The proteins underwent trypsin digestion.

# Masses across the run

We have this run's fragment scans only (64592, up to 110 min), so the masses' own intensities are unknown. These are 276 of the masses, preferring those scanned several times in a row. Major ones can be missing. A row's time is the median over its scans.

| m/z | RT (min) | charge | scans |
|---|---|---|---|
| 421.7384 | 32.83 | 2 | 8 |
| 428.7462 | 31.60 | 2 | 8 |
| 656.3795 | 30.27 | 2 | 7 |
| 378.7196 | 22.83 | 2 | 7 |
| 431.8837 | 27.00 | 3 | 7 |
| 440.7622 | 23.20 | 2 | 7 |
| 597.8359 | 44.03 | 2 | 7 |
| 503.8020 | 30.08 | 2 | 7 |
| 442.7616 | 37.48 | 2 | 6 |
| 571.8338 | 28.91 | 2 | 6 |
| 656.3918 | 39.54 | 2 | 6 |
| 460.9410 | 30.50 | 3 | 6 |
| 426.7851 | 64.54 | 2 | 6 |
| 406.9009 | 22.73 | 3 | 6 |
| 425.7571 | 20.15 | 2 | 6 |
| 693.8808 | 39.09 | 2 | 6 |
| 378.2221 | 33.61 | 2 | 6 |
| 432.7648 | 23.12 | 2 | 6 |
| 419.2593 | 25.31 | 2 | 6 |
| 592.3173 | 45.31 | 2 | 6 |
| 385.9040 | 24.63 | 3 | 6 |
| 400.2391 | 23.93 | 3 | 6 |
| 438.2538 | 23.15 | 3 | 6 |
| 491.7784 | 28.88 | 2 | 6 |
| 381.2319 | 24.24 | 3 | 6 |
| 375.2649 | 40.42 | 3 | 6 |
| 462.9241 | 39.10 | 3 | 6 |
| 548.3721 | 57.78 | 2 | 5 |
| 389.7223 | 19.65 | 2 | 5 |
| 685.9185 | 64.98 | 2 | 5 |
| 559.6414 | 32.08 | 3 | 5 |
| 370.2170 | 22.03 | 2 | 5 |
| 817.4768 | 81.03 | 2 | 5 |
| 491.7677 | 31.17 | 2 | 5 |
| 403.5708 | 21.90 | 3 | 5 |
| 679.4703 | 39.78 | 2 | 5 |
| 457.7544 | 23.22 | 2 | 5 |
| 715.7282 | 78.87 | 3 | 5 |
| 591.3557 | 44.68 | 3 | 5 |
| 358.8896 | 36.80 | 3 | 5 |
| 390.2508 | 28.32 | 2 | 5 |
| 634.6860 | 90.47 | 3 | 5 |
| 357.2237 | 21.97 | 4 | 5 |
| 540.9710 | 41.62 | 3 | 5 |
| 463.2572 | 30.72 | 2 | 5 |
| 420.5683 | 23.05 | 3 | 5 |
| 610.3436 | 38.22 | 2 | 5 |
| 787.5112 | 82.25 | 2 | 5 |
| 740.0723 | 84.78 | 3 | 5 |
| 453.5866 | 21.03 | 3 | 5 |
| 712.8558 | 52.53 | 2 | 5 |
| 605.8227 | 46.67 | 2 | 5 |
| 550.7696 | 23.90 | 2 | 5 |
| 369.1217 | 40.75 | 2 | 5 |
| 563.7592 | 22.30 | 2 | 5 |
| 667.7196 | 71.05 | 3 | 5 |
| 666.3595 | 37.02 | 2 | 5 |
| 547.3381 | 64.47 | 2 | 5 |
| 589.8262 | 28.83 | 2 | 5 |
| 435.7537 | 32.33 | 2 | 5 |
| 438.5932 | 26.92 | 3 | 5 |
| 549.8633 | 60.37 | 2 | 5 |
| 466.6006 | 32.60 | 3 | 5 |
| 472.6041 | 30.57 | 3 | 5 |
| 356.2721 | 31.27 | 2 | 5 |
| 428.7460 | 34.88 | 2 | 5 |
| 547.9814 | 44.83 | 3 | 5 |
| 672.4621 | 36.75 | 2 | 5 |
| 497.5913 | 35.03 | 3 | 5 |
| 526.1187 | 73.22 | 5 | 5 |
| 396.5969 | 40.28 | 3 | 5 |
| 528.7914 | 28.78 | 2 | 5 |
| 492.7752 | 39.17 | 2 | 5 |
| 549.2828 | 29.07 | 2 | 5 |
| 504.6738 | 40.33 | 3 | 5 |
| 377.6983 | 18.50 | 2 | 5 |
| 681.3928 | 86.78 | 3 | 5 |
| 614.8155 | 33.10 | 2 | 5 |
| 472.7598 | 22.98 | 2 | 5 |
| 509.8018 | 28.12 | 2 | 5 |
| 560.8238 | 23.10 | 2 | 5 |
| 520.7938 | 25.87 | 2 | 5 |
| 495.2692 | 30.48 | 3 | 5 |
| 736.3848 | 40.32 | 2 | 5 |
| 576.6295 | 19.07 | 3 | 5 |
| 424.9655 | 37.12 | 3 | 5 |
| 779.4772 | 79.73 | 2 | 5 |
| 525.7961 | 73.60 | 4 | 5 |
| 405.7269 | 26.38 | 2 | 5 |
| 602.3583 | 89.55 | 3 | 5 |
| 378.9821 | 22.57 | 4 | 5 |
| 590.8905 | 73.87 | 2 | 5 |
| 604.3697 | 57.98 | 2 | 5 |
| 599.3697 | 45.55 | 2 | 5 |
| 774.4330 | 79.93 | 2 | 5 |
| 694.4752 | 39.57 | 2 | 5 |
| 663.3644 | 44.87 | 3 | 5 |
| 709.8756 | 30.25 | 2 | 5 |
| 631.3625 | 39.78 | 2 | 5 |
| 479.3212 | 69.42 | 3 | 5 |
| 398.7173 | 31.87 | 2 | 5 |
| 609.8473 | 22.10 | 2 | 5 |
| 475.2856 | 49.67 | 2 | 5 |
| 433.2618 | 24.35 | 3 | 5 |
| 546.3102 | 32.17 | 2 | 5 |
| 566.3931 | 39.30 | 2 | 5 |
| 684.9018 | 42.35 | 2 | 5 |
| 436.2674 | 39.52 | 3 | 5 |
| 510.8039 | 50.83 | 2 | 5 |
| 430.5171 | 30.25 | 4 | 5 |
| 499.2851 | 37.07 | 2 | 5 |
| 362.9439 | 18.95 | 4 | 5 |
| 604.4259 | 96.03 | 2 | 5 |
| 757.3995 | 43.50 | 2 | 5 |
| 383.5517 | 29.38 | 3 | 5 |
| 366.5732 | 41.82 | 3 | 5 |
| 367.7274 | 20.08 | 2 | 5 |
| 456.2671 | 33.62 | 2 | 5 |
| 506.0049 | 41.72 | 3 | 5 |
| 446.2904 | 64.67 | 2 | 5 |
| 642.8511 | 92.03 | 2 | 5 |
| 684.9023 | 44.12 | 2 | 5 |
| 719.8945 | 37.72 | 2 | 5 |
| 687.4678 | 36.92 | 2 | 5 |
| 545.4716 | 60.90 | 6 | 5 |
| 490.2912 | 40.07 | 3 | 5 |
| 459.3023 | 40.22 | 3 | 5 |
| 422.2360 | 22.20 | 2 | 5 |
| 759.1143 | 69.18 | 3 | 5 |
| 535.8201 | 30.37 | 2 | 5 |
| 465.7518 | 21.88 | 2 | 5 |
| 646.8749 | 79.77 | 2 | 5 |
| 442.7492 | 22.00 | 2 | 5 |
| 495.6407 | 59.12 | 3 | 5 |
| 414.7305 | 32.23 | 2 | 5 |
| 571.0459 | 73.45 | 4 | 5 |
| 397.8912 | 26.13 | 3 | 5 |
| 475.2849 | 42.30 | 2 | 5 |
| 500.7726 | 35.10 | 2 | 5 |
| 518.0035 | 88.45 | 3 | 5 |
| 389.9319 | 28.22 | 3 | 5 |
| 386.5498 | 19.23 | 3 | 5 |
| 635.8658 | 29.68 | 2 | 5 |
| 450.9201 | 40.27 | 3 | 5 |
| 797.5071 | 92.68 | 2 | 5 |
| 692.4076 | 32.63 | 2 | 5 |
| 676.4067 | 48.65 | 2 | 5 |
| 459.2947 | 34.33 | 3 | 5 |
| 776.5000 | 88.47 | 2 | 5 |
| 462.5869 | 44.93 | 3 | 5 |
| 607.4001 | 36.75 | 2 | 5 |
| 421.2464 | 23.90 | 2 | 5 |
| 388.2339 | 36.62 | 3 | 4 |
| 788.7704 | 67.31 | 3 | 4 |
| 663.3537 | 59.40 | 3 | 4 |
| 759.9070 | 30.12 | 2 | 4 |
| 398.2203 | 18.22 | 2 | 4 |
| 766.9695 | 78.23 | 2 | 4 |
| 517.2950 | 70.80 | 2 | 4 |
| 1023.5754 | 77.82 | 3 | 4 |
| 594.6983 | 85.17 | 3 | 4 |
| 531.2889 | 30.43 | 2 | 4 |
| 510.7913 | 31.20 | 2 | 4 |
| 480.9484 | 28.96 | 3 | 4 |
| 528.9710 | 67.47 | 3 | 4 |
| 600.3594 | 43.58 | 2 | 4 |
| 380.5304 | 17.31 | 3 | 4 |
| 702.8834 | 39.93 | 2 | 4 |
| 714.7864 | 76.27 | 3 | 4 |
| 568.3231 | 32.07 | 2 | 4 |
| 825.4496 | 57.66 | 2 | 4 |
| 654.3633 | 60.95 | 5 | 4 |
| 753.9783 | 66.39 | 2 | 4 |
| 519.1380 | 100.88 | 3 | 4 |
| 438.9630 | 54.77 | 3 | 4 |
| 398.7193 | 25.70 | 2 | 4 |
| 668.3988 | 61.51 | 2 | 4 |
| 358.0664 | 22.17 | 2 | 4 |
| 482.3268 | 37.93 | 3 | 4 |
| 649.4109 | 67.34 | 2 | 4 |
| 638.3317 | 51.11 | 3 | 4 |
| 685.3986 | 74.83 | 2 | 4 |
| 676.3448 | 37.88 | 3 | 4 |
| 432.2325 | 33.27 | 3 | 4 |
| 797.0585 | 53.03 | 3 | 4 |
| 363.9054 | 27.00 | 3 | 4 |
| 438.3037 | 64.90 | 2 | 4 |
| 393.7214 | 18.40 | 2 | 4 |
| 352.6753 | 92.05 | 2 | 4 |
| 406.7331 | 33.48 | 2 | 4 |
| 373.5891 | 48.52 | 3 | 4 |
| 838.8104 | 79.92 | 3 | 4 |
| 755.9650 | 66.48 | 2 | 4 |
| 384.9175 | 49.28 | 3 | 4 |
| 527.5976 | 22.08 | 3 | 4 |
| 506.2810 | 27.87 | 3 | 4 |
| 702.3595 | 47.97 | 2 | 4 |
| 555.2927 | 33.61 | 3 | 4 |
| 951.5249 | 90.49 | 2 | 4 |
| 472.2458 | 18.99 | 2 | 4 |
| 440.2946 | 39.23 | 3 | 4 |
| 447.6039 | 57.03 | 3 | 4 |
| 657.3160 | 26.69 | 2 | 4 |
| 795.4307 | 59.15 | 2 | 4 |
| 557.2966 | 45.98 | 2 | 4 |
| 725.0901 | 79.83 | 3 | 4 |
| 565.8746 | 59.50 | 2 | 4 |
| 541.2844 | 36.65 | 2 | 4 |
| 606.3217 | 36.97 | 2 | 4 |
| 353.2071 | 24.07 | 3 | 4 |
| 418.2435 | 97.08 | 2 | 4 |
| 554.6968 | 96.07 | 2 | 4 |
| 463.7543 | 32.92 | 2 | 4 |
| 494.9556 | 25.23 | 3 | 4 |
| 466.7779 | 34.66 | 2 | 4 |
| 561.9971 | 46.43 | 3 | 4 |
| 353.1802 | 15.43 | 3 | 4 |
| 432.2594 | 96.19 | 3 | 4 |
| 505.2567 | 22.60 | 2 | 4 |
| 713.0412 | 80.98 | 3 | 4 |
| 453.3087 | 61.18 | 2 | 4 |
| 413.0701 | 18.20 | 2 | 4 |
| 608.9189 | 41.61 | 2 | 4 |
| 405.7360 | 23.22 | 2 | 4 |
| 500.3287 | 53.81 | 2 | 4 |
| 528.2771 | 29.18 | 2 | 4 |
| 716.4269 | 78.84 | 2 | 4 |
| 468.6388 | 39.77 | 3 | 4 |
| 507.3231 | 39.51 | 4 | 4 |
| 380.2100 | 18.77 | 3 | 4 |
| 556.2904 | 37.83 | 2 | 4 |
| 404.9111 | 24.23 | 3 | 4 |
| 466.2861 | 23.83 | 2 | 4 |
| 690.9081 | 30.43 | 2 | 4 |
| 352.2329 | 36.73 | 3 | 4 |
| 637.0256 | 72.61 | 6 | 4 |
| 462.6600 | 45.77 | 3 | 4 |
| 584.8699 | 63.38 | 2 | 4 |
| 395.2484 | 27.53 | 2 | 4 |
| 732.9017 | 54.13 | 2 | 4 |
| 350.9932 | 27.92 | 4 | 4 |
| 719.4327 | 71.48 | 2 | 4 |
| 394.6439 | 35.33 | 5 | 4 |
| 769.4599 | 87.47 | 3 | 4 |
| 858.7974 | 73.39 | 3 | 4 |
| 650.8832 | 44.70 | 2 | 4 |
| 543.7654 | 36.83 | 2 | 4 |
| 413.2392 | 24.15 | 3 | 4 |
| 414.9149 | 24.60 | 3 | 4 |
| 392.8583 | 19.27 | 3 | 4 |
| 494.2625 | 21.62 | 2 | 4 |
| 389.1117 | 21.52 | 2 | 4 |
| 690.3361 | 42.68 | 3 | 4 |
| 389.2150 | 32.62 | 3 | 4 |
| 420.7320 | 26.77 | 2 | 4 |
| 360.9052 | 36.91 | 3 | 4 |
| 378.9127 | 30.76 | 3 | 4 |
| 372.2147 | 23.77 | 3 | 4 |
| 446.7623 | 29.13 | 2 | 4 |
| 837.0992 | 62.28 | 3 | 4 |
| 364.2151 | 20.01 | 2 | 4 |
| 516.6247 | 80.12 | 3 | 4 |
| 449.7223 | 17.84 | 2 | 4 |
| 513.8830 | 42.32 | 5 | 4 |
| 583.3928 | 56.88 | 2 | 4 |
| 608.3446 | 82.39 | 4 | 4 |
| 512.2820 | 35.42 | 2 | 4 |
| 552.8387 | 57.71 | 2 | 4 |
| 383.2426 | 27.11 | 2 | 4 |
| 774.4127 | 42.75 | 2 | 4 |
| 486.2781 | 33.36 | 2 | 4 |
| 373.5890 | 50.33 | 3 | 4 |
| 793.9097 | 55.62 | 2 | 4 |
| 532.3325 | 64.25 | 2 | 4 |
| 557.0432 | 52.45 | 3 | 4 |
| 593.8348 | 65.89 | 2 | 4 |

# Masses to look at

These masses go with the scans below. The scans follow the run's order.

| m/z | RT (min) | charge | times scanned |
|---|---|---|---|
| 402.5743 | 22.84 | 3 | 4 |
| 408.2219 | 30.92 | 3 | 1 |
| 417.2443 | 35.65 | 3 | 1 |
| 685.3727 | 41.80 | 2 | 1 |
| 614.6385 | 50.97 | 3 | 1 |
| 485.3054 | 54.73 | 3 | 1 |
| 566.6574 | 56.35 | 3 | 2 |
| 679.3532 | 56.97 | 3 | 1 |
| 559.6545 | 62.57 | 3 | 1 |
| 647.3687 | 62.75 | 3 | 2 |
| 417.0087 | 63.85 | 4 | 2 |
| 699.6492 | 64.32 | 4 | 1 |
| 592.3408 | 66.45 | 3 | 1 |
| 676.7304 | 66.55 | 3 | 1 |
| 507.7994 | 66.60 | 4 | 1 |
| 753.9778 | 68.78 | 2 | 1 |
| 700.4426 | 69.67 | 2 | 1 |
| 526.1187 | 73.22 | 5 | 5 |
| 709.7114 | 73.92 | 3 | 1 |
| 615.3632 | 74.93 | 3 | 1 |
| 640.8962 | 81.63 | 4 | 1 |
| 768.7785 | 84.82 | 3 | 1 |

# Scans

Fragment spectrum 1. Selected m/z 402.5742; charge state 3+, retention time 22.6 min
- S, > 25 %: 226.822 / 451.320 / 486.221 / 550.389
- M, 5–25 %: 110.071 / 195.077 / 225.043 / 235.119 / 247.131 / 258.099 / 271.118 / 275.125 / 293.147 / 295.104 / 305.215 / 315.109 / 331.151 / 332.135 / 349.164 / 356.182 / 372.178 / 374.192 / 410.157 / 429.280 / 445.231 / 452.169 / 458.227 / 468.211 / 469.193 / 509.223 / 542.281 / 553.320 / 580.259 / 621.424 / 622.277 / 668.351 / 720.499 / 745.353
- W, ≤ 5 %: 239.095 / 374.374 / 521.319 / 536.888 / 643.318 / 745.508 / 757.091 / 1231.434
Peak assignments: 110.071 = immonium H | 195.077 = b2-NH3 | 235.119 = internal PH | 247.131 = internal HH-CO | 275.125 = internal HH | 293.147 = b5(2+) | 305.215 = tag ion | 331.151 = b3-H2O | 332.135 = b3-NH3 | 349.164 = b3 | 372.178 = internal PHH | 374.192 = internal HHV | 429.280 = y5(2+) | 445.231 = internal HHVA | 451.320 = y1 | 458.227 = a4 | 468.211 = b4-H2O | 469.193 = b4-NH3 | 486.221 = b4 | 542.281 = internal PHHVA | 550.389 = y2 | 621.424 = y3 | 720.499 = y4
Candidates: {"NPHHVAVK[TMTpro]": "high, 99%"}

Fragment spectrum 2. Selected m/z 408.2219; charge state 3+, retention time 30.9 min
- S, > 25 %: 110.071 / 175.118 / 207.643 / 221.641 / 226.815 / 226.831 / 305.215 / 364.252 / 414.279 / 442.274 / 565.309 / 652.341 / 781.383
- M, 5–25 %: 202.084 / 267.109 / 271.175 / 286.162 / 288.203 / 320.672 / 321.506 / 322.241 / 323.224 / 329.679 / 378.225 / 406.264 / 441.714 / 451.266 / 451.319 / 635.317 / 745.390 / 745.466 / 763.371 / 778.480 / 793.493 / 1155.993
Peak assignments: 110.071 = immonium H | 175.118 = y1 | 202.084 = internal SN | 221.641 = b1(2+) | 271.175 = y2-NH3 | 286.162 = b2(2+) | 288.203 = y2 | 305.215 = tag ion | 320.672 = b3-H2O(2+) | 329.679 = b3(2+) | 414.279 = a1 | 442.274 = b1 | 451.266 = y3 | 565.309 = y4 | 635.317 = y5-NH3 | 652.341 = y5 | 763.371 = y6-H2O | 781.383 = y6
Candidates: {"[TMTpro]-HESNYLR": "high, 99%"}

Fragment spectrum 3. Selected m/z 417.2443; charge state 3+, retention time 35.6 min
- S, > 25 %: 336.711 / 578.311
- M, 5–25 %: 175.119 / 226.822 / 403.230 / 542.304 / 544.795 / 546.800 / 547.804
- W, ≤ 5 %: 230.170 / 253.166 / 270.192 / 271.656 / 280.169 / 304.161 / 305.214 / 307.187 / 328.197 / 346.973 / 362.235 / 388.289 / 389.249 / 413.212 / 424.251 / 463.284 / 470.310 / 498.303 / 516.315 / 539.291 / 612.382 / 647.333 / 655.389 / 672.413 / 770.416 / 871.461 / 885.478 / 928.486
Peak assignments: 175.119 = y1 | 270.192 = internal LR | 271.656 = y4-NH3(2+) | 280.169 = y4(2+) | 304.161 = y2 | 305.214 = tag ion | 328.197 = y5-NH3(2+) | 336.711 = y5(2+) | 362.235 = b1 | 403.230 = y3 | 424.251 = b5(2+) | 463.284 = b2 | 498.303 = internal LRVE | 542.304 = y4-NH3 | 578.311 = b3 | 655.389 = y5-NH3 | 672.413 = y5 | 770.416 = y6-NH3 | 871.461 = y7-NH3
Candidates: {"[TMTpro]-GTDLRVER": "high, 99%"}

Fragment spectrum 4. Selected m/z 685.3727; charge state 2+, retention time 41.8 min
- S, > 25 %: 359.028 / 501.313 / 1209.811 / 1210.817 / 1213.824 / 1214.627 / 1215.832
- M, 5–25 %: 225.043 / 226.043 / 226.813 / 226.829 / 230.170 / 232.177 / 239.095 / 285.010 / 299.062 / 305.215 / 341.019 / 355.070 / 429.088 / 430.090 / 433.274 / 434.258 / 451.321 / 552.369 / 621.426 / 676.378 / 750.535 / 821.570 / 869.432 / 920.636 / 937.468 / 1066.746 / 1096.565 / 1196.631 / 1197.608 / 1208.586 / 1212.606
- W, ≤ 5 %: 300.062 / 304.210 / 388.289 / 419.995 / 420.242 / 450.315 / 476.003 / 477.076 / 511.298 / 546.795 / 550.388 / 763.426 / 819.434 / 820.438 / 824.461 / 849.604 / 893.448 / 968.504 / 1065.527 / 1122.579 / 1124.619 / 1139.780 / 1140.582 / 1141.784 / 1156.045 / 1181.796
Peak assignments: 305.215 = tag ion | 433.274 = b1 | 501.313 = y4 | 676.378 = p-H2O(2+) | 869.432 = b5 | 937.468 = y8 | 968.504 = b6 | 1096.565 = b7
Candidates: {"[TMTpro]-QYTGDVQVR": "low, 40%"}

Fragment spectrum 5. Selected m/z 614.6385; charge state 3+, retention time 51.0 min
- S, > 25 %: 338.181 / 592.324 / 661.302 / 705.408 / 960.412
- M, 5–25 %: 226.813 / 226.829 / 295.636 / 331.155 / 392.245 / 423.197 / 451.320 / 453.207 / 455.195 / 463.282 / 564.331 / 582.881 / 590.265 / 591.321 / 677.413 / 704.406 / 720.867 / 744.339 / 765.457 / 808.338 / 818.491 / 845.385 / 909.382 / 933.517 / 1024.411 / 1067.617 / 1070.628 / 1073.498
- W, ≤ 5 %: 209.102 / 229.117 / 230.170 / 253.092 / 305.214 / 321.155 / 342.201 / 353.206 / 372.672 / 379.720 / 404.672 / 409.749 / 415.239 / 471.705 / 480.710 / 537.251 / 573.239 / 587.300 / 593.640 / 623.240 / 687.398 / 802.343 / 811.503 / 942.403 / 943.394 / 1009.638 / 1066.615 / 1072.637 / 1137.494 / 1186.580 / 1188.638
Peak assignments: 209.102 = internal AH | 229.117 = internal LD | 253.092 = internal HD | 295.636 = y4(2+) | 305.214 = tag ion | 321.155 = y2-NH3 | 331.155 = y5(2+) | 338.181 = y2 | 342.201 = internal LLD | 372.672 = y6-CH4SO(2+) | 392.245 = b1 | 404.672 = y6(2+) | 423.197 = y7-CH4SO(2+) | 453.207 = y3 | 455.195 = y7(2+) | 463.282 = b2 | 564.331 = a3 | 573.239 = y4-NH3 | 590.265 = y4 | 592.324 = b3 | 661.302 = y5 | 677.413 = a4 | 687.398 = b4-H2O | 705.408 = b4 | 744.339 = y6-CH4SO | 808.338 = y6 | 818.491 = b5 | 845.385 = y7-CH4SO | 909.382 = y7 | 933.517 = b6 | 960.412 = y8-CH4SO | 1024.411 = y8 | 1073.498 = y9-CH4SO | 1137.494 = y9 | 1186.580 = y10-CH4SO | 1188.638 = b9-CH4SO
Candidates: {"[TMTpro]-SAELLDTM[Oxidation]AHDYR": "high, 99%"}

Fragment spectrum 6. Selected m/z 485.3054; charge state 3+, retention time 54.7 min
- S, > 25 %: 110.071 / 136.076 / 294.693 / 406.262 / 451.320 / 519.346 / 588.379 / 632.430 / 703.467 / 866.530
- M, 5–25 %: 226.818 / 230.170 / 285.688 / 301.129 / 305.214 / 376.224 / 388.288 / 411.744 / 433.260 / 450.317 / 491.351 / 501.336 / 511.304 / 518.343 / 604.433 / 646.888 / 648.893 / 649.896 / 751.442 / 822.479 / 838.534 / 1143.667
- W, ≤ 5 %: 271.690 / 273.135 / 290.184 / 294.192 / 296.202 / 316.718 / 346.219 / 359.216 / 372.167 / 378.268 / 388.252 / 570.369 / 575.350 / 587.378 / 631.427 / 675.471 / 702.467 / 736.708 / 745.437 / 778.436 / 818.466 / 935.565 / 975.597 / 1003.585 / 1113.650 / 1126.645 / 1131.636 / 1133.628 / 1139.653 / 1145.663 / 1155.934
Peak assignments: 110.071 = immonium H | 136.076 = immonium Y | 273.135 = internal YH-CO | 294.693 = y2(2+) | 301.129 = internal YH | 305.214 = tag ion | 372.167 = internal AYH | 376.224 = y3(2+) | 378.268 = a1 | 406.262 = b1 | 411.744 = y4(2+) | 451.320 = y1 | 491.351 = a2 | 501.336 = b2-H2O | 519.346 = b2 | 570.369 = y2-H2O | 588.379 = y2 | 604.433 = a3 | 632.430 = b3 | 675.471 = a4 | 703.467 = b4 | 751.442 = y3 | 822.479 = y4 | 838.534 = a5 | 866.530 = b5 | 935.565 = y5 | 975.597 = a6 | 1003.585 = b6
Candidates: {"[TMTpro]-TLIAYHK[TMTpro]": "high, 99%"}

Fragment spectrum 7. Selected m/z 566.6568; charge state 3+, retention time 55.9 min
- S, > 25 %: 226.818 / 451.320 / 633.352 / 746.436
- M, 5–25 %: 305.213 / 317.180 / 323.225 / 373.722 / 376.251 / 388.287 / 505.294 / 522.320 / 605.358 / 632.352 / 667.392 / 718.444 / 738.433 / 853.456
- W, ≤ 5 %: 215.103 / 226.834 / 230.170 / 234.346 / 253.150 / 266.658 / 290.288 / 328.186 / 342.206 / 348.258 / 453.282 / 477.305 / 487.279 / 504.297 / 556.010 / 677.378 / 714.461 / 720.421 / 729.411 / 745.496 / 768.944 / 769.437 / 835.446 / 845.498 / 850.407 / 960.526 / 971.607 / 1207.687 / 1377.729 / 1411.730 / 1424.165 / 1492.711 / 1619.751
Peak assignments: 215.103 = internal VD | 305.213 = tag ion | 328.186 = internal IVD | 348.258 = a1 | 376.251 = b1 | 451.320 = y1 | 487.279 = b2-H2O | 505.294 = b2 | 605.358 = a3 | 633.352 = b3 | 667.392 = y3 | 718.444 = a4 | 720.421 = y4-H2O | 729.411 = b4-NH3 | 738.433 = y4 | 746.436 = b4 | 835.446 = y5-H2O | 845.498 = b5 | 853.456 = y5 | 960.526 = b6
Candidates: {"[TMTpro]-AQ[Deamidated]QIVDATDK[TMTpro]": "high, 98%"}

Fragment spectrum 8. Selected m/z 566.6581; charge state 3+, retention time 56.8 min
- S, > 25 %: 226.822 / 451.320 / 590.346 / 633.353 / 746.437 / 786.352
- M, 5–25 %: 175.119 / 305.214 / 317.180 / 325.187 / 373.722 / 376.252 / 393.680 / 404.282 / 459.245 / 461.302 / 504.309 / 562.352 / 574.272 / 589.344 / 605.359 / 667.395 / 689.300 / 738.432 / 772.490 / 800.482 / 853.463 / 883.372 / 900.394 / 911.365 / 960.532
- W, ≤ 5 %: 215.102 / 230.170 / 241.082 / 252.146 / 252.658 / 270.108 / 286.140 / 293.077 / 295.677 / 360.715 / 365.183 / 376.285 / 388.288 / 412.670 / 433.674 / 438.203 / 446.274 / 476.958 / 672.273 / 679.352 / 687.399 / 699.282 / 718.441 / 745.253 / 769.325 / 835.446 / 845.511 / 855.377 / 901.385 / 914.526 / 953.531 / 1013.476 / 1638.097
Same precursor as scan 7. A modification may sit on another residue here, which would move the fragments between the two sites. The peaks in common include scan 7's b3, b4, b5, b6, y1, y3, y4 and y5.
Peak assignments: 286.140 = internal VDA | 305.214 = tag ion | 360.715 = y4-H2O(2+) | 376.252 = b1 | 451.320 = y1 | 504.309 = b2 | 605.359 = a3 | 633.353 = b3 | 667.395 = y3 | 718.441 = a4 | 738.432 = y4 | 746.437 = b4 | 835.446 = y5-H2O | 845.511 = b5 | 853.463 = y5 | 960.532 = b6
Candidates: {"[TMTpro]-AQQ[Deamidated]IVDATDK[TMTpro]": "high, 98%"}

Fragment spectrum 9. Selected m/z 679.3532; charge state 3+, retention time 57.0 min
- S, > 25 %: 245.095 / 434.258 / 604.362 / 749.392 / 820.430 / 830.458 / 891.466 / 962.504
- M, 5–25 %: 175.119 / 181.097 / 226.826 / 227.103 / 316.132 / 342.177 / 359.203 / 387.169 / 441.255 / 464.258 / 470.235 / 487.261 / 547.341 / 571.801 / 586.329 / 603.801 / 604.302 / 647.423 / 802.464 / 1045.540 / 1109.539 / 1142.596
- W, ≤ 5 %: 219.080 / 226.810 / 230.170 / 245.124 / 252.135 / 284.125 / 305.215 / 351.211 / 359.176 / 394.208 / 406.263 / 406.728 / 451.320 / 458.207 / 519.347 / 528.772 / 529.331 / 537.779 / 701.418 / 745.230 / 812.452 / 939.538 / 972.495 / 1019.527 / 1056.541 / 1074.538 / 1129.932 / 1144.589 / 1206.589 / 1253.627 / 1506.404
Peak assignments: 175.119 = y1 | 219.080 = internal M[Oxidation]A | 227.103 = internal PE | 245.095 = internal PM[Oxidation] | 245.124 = y2-NH3 | 284.125 = internal GPE | 305.215 = tag ion | 316.132 = internal PM[Oxidation]A | 342.177 = y3-NH3 | 359.203 = y3 | 387.169 = internal PM[Oxidation]AA | 406.263 = a1 | 434.258 = b1 | 458.207 = internal PM[Oxidation]AAA | 470.235 = y4-NH3 | 487.261 = y4 | 519.347 = a2 | 529.331 = b2-H2O | 547.341 = b2 | 571.801 = y11-CH4SO(2+) | 586.329 = y5 | 603.801 = y11(2+) | 604.302 = y11(2+) 13C | 604.362 = b3 | 701.418 = b4 | 749.392 = y6 | 802.464 = a5 | 812.452 = b5-H2O | 820.430 = y7 | 830.458 = b5 | 891.466 = y8 | 962.504 = y9 | 1045.540 = y10-CH4SO | 1056.541 = b7-H2O | 1074.538 = b7 | 1109.539 = y10 | 1142.596 = y11-CH4SO | 1206.589 = y11
Candidates: {"[TMTpro]-ELGPEPM[Oxidation]AAAYVQPSR": "high, 99%"}

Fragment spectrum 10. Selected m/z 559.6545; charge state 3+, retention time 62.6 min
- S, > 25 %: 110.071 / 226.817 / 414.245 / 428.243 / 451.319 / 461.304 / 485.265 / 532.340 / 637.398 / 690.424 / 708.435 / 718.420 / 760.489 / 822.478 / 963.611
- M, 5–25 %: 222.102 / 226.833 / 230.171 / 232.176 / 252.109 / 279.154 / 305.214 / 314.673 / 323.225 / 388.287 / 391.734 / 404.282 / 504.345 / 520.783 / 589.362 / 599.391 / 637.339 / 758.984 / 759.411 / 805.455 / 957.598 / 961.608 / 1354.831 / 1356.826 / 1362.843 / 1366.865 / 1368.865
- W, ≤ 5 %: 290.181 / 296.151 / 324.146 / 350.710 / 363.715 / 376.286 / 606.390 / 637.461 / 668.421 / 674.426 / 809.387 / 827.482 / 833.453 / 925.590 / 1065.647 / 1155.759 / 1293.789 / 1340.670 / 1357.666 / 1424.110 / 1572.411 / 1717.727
Peak assignments: 110.071 = immonium H | 252.109 = internal HN | 296.151 = internal WH-CO | 305.214 = tag ion | 324.146 = internal WH | 376.286 = a1 | 404.282 = b1 | 428.243 = b5(2+) | 451.319 = y1 | 461.304 = b2 | 485.265 = b6(2+) | 504.345 = a3 | 520.783 = b7(2+) | 532.340 = b3 | 637.339 = y8(2+) | 637.398 = y2 | 690.424 = y3-H2O | 708.435 = y3 | 718.420 = b4 | 805.455 = y4-NH3 | 822.478 = y4
Candidates: {"[TMTpro]-VGAWHNAWK[TMTpro]": "high, 99%"}

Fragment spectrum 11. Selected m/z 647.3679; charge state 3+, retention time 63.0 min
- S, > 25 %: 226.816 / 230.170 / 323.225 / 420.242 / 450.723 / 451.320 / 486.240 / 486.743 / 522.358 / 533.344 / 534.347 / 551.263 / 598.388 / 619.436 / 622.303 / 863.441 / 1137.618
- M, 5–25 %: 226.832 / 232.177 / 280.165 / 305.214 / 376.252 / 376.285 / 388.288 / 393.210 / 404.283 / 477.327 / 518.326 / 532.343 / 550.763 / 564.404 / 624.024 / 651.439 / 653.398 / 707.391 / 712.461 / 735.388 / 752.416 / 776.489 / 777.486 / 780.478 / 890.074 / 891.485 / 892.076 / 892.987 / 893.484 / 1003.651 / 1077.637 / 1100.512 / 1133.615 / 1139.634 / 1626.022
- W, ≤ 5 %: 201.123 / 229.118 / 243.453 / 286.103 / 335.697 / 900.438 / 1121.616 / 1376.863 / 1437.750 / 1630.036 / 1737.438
Peak assignments: 305.214 = tag ion | 420.242 = b1 | 451.320 = y1 | 564.404 = y2 | 622.303 = b3 | 651.439 = y3 | 707.391 = a4 | 735.388 = b4 | 752.416 = y11-NH3(2+) | 780.478 = y4 | 863.441 = b5 | 1077.637 = y7
Candidates: {"[TMTpro]-DSDIQPTVESLK[TMTpro]": "fairly high, 90%"}

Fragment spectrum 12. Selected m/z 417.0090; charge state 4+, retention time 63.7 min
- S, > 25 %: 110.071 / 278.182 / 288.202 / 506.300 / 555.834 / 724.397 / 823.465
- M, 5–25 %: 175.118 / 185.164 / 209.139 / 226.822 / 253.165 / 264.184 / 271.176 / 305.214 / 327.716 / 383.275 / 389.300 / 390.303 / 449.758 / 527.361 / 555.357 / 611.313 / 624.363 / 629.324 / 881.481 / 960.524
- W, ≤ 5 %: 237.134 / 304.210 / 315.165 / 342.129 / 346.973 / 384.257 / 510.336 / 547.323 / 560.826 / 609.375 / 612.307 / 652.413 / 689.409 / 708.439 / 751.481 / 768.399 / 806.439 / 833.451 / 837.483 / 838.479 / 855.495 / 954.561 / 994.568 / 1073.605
Peak assignments: 110.071 = immonium H | 175.118 = y1 | 209.139 = internal HV-CO | 237.134 = internal HV | 271.176 = y2-NH3 | 278.182 = b2(2+) | 288.202 = y2 | 305.214 = tag ion | 315.165 = y5(2+) | 327.716 = b3(2+) | 342.129 = internal PED | 383.275 = internal LLR | 384.257 = b4(2+) | 390.303 = a1 | 449.758 = y7(2+) | 506.300 = y8(2+) | 510.336 = b6-NH3(2+) | 527.361 = a2 | 547.323 = y9-NH3(2+) | 555.357 = b2 | 555.834 = y9(2+) | 611.313 = y5-H2O | 624.363 = y10(2+) | 629.324 = y5 | 689.409 = b9(2+) | 768.399 = y6-NH3 | 881.481 = y7-NH3 | 994.568 = y8-NH3
Candidates: {"[TMTpro]-LHVLLRPEDLR": "high, 99%"}

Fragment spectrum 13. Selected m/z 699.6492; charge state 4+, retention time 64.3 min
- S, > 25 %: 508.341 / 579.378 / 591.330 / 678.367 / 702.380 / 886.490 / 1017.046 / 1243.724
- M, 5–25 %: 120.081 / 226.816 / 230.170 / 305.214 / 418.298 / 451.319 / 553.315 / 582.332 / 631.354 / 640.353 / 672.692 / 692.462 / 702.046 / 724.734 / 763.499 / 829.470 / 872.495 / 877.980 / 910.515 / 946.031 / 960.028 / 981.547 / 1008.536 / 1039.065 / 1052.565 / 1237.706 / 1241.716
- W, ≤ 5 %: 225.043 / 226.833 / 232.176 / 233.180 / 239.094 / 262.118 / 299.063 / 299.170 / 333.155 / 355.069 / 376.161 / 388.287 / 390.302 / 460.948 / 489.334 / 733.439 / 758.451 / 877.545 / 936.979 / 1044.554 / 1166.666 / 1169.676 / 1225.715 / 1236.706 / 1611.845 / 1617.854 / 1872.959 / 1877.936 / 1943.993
Peak assignments: 120.081 = immonium F | 262.118 = internal NF | 299.170 = internal NAI | 305.214 = tag ion | 333.155 = internal FNA | 376.161 = internal NNF | 451.319 = y1 | 460.948 = b6(3+) | 508.341 = y2 | 553.315 = b8(3+) | 579.378 = y3 | 591.330 = b9(3+) | 640.353 = b10(3+) | 678.367 = b11(3+) | 692.462 = y4 | 702.046 = b12(3+) | 702.380 = b12(3+) 13C | 763.499 = y5 | 829.470 = b8(2+) | 877.545 = y6 | 877.980 = b9-NH3(2+) | 886.490 = b9(2+) | 960.028 = b10(2+) | 1008.536 = b11-NH3(2+) | 1017.046 = b11(2+) | 1052.565 = b12(2+)
Candidates: {"[TMTpro]-RK[TMTpro]ELMNYNNFNAIAGK[TMTpro]": "high, 99%"}

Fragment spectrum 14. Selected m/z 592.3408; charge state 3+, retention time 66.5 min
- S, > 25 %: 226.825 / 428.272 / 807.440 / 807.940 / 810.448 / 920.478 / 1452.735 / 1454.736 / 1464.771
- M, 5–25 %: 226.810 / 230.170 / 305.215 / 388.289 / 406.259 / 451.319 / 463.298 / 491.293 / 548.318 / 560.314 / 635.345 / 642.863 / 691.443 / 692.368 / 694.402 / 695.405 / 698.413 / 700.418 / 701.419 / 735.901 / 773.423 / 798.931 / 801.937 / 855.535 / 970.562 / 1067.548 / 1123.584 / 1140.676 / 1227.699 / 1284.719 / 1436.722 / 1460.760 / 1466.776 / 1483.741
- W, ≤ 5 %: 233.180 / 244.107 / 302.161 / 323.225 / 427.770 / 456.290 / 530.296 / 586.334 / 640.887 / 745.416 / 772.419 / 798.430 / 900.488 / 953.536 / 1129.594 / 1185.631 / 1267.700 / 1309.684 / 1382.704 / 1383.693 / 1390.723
Peak assignments: 305.215 = tag ion | 428.272 = y4(2+) | 463.298 = a1 | 491.293 = b1 | 548.318 = b2 | 586.334 = p-H2O(3+) | 635.345 = b3 | 642.863 = y9(2+) | 691.443 = y3-NH3 | 692.368 = b4 | 855.535 = y4 | 920.478 = b6 | 953.536 = y5-NH3 | 970.562 = y5 | 1067.548 = b7 | 1140.676 = y7 | 1227.699 = y8 | 1267.700 = y9-NH3 | 1284.719 = y9
Candidates: {"[TMTpro]-WGSGIDFTK[TMTpro]R": "high, 99%"}

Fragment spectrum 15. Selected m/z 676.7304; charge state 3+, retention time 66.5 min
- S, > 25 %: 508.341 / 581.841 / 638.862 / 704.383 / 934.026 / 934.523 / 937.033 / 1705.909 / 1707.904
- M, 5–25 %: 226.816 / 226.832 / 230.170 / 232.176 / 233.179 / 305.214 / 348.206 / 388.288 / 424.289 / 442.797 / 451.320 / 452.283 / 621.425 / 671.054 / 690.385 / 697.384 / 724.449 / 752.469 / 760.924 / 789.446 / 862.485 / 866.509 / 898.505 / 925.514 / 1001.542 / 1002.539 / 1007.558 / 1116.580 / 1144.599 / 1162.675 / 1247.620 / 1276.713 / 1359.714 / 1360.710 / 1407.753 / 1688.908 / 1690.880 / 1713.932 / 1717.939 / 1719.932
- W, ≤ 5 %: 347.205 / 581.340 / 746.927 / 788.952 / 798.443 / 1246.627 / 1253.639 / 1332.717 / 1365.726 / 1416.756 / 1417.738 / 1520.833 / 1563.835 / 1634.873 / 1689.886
Peak assignments: 305.214 = tag ion | 424.289 = a1 | 442.797 = b2(2+) | 451.320 = y1 | 452.283 = b1 | 508.341 = y2 | 581.841 = b4(2+) | 621.425 = y3 | 638.862 = b5(2+) | 671.054 = p-NH3(3+) | 704.383 = b6(2+) | 752.469 = y4 | 760.924 = b7(2+) | 788.952 = y8(2+) | 866.509 = y5 | 1144.599 = y7 | 1162.675 = b4 | 1276.713 = b5 | 1407.753 = b6 | 1520.833 = b7
Candidates: {"[TMTpro]-FK[TMTpro]YDNMIGK[TMTpro]": "high, 99%"}

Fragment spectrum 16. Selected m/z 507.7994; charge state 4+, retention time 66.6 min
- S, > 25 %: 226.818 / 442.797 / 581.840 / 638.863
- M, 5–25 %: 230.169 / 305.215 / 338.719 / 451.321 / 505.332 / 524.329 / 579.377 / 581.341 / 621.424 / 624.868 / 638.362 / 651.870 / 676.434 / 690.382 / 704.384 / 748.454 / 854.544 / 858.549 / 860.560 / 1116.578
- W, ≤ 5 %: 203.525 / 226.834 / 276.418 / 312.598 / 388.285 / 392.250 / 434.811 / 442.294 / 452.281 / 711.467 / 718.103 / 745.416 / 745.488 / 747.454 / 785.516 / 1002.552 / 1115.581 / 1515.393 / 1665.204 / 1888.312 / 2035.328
Same neutral mass as scan 15, in a different charge state and at about the same time. Recurring here: that scan's b1, b2(2+), b4(2+), b5(2+), b6(2+), y1 and y3.
Peak assignments: 305.215 = tag ion | 442.797 = b2(2+) | 451.321 = y1 | 452.281 = b1 | 524.329 = b3(2+) | 581.840 = b4(2+) | 621.424 = y3 | 638.863 = b5(2+) | 704.384 = b6(2+)
Candidates: {"[TMTpro]-FK[TMTpro]YDNMIGK[TMTpro]": "high, 99%"}

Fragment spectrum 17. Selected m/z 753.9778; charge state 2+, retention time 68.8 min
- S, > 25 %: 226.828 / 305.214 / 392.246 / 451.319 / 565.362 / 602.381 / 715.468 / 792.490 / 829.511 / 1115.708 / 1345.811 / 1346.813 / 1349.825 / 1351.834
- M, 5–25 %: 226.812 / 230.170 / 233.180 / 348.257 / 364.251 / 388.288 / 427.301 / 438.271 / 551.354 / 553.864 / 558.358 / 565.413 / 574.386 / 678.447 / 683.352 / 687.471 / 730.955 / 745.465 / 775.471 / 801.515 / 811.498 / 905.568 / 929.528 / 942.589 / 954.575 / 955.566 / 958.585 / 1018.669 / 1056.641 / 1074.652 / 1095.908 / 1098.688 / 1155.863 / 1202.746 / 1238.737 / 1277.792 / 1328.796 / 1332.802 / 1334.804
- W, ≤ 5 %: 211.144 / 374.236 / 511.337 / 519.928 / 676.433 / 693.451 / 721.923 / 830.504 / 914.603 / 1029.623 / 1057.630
Peak assignments: 211.144 = internal PL | 305.214 = tag ion | 364.251 = a1 | 392.246 = b1 | 438.271 = internal PLLN | 451.319 = y1 | 551.354 = internal PLLNI | 558.358 = y7(2+) | 565.362 = y2 | 574.386 = a3 | 602.381 = b3 | 678.447 = y3 | 687.471 = a4 | 715.468 = b4 | 745.465 = p-NH3(2+) | 775.471 = y4-NH3 | 792.490 = y4 | 801.515 = a5 | 811.498 = b5-H2O | 829.511 = b5 | 905.568 = y5 | 914.603 = a6 | 942.589 = b6 | 1018.669 = y6 | 1056.641 = b7 | 1098.688 = y7-NH3 | 1115.708 = y7
Candidates: {"[TMTpro]-SPLLNINK[TMTpro]": "high, 99%"}

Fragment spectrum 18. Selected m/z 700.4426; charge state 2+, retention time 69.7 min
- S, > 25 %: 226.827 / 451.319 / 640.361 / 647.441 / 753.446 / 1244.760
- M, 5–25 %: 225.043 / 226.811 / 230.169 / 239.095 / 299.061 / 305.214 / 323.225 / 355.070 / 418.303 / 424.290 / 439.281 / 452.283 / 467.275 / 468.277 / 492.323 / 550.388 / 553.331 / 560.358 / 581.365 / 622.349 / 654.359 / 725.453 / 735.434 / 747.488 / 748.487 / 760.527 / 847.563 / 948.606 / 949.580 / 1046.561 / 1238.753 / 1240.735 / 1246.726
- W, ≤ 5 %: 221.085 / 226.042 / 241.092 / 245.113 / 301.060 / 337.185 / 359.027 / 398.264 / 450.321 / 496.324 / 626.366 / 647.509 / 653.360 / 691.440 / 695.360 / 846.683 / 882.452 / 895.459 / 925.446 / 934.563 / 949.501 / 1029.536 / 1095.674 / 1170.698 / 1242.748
Peak assignments: 305.214 = tag ion | 451.319 = y1 | 452.283 = b1 | 550.388 = y2 | 553.331 = b2 | 622.349 = b3-H2O | 640.361 = b3 | 647.441 = y3 | 691.440 = p-H2O(2+) | 725.453 = a4 | 735.434 = b4-H2O | 753.446 = b4 | 760.527 = y4 | 847.563 = y5 | 948.606 = y6 | 949.580 = b6
Candidates: {"[TMTpro]-FTSIPVK[TMTpro]": "high, 99%"}

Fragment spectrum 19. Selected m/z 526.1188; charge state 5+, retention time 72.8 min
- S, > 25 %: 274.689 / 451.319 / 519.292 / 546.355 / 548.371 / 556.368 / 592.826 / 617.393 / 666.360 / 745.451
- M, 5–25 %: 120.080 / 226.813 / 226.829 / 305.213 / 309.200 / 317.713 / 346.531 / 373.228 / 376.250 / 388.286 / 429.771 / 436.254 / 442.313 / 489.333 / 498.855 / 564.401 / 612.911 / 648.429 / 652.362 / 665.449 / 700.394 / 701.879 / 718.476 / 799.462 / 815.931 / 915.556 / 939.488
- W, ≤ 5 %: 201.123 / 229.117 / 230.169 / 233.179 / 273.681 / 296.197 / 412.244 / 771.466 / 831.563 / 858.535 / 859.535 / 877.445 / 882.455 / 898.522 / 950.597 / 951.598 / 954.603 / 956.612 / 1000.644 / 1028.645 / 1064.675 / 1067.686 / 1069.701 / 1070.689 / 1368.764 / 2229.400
Peak assignments: 120.080 = immonium F | 201.123 = internal LD-CO | 229.117 = internal LD | 305.213 = tag ion | 346.531 = b6(3+) | 412.244 = b4(2+) | 442.313 = y2(2+) | 451.319 = y1 | 498.855 = y3(2+) | 519.292 = b6(2+) | 556.368 = y4(2+) | 592.826 = b7(2+) | 612.911 = y5(2+) | 648.429 = y6(2+) | 666.360 = b8(2+) | 701.879 = b9(2+) | 815.931 = b11(2+)
Candidates: {"[TMTpro]-RPQHVDFFALDLK[TMTpro]K[TMTpro]": "high, 99%"}

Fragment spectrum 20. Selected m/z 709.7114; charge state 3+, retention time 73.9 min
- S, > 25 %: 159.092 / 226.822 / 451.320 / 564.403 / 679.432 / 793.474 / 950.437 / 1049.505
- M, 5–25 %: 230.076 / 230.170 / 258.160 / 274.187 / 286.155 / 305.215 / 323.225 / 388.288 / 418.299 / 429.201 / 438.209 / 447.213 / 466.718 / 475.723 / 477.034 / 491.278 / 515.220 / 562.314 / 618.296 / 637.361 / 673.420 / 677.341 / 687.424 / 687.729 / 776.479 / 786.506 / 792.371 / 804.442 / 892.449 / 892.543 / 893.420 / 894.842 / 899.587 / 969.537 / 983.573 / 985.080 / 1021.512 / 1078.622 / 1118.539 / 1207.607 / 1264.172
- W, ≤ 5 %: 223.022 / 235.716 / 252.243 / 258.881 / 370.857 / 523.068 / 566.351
Peak assignments: 159.092 = immonium W | 230.076 = internal ND | 258.160 = internal VW-CO | 286.155 = internal VW | 305.215 = tag ion | 451.320 = y1 | 491.278 = b2 | 562.314 = b3 | 564.403 = y2 | 677.341 = b4 | 679.432 = y3 | 792.371 = b5 | 793.474 = y4 | 892.543 = y5 | 893.420 = b6 | 950.437 = b7 | 1021.512 = a8 | 1049.505 = b8 | 1078.622 = y6
Candidates: {"[TMTpro]-ADADDTGVWVNDLK[TMTpro]": "high, 99%"}

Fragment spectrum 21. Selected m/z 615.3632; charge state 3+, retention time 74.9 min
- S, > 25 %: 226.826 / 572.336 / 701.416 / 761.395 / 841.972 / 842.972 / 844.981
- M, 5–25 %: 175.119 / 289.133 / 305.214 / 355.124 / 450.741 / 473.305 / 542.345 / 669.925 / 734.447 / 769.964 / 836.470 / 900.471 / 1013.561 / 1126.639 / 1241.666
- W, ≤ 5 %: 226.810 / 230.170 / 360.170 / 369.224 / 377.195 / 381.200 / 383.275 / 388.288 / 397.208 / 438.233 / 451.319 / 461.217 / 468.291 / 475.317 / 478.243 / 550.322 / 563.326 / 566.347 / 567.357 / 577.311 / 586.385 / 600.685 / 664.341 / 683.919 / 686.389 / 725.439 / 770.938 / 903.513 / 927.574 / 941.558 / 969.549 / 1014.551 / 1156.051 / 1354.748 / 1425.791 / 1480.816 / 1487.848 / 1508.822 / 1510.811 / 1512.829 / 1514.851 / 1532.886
Peak assignments: 175.119 = y1 | 289.133 = y2-NH3 | 305.214 = tag ion | 360.170 = y3-NH3 | 377.195 = y3 | 381.200 = y7(2+) | 383.275 = internal LIR | 450.741 = y8-NH3(2+) | 461.217 = y4-NH3 | 473.305 = b2 | 478.243 = y4 | 542.345 = b7(2+) | 563.326 = y10-H2O(2+) | 572.336 = y10(2+) | 577.311 = y5 | 586.385 = b3 | 664.341 = y6 | 683.919 = b10(2+) | 686.389 = y12(2+) | 701.416 = b4 | 725.439 = b11-H2O(2+) | 734.447 = b11(2+) | 761.395 = y7 | 769.964 = b12(2+) | 900.471 = y8-NH3 | 927.574 = b6 | 1013.561 = y9-NH3 | 1126.639 = y10-NH3 | 1241.666 = y11-NH3 | 1354.748 = y12-NH3 | 1425.791 = y13-NH3
Candidates: {"[TMTpro]-PALDLIRPSVTAMR": "high, 99%"}

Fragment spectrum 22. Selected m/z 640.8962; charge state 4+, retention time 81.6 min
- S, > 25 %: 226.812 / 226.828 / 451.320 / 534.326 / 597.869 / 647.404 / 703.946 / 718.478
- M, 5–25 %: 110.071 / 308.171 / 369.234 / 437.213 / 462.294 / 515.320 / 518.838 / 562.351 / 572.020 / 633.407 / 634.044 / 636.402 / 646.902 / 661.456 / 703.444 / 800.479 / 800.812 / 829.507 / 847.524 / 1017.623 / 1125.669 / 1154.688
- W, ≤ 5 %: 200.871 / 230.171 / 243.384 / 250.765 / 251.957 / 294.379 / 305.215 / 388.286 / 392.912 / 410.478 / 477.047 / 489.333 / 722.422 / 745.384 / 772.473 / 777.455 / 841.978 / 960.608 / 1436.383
Peak assignments: 110.071 = immonium H | 305.215 = tag ion | 308.171 = internal IHG | 437.213 = internal HGLE | 451.320 = y1 | 462.294 = b3(2+) | 515.320 = b9(3+) | 518.838 = b4(2+) | 534.326 = b10(3+) | 562.351 = b5(2+) | 572.020 = b11(3+) | 597.869 = b6(2+) | 634.044 = b13(3+) | 647.404 = b7(2+) | 661.456 = y3 | 703.946 = b8(2+) | 718.478 = y4 | 772.473 = b9(2+) | 829.507 = y5-H2O | 847.524 = y5 | 960.608 = y6 | 1017.623 = y7 | 1154.688 = y8
Candidates: {"[TMTpro]-DK[TMTpro]AISAVIHGLEGPIK[TMTpro]": "high, 99%"}

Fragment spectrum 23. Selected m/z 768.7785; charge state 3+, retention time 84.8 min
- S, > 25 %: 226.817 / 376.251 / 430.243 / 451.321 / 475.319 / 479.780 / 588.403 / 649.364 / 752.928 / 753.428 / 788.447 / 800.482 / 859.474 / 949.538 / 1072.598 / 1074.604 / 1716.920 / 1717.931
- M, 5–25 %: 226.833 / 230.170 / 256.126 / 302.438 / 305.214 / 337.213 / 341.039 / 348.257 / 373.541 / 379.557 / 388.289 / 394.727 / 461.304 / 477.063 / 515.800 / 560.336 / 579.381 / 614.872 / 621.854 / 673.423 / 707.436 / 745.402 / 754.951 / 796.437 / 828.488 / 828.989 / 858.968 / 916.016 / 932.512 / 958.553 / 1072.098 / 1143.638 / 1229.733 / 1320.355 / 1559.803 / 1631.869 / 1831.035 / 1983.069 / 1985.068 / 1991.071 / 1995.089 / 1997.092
Peak assignments: 305.214 = tag ion | 348.257 = a1 | 376.251 = b1 | 475.319 = b2 | 588.403 = b3 | 614.872 = y7(2+) | 649.364 = y5 | 752.928 = y9(2+) | 753.428 = y9(2+) 13C | 754.951 = b8(2+) | 796.437 = y6 | 800.482 = b5 | 828.488 = b9(2+) | 828.989 = b9(2+) 13C | 858.968 = y11(2+) | 949.538 = b11-H2O(2+) | 1716.920 = y11 | 1717.931 = y11 13C
Candidates: {"[TMTpro]-AVLPDFEK[TMTpro]FPYTIR": "high, 98%"}

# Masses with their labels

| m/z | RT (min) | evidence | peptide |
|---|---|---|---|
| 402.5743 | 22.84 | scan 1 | NPHHVAVK[TMTpro] |
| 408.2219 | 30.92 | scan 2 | [TMTpro]-HESNYLR |
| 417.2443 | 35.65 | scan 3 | [TMTpro]-GTDLRVER |
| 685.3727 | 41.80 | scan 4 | [TMTpro]-QYTGDVQVR (only a guess) |
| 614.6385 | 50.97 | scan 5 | [TMTpro]-SAELLDTM[Oxidation]AHDYR |
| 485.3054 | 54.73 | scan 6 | [TMTpro]-TLIAYHK[TMTpro] |
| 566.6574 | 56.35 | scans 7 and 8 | [TMTpro]-AQQ[Deamidated]IVDATDK[TMTpro] |
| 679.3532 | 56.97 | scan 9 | [TMTpro]-ELGPEPM[Oxidation]AAAYVQPSR |
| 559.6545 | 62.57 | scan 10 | [TMTpro]-VGAWHNAWK[TMTpro] |
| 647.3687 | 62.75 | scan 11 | [TMTpro]-DSDIQPTVESLK[TMTpro] |
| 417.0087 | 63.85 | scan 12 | [TMTpro]-LHVLLRPEDLR |
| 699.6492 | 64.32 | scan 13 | [TMTpro]-RK[TMTpro]ELMNYNNFNAIAGK[TMTpro] |
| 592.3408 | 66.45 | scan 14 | [TMTpro]-WGSGIDFTK[TMTpro]R |
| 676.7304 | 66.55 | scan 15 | [TMTpro]-FK[TMTpro]YDNMIGK[TMTpro] |
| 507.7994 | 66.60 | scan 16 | [TMTpro]-FK[TMTpro]YDNMIGK[TMTpro] |
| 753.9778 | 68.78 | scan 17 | [TMTpro]-SPLLNINK[TMTpro] |
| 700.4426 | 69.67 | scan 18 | [TMTpro]-FTSIPVK[TMTpro] |
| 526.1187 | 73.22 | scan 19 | [TMTpro]-RPQHVDFFALDLK[TMTpro]K[TMTpro] |
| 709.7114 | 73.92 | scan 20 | [TMTpro]-ADADDTGVWVNDLK[TMTpro] |
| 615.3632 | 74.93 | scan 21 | [TMTpro]-PALDLIRPSVTAMR |
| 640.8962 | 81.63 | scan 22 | [TMTpro]-DK[TMTpro]AISAVIHGLEGPIK[TMTpro] |
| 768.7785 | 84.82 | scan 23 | [TMTpro]-AVLPDFEK[TMTpro]FPYTIR |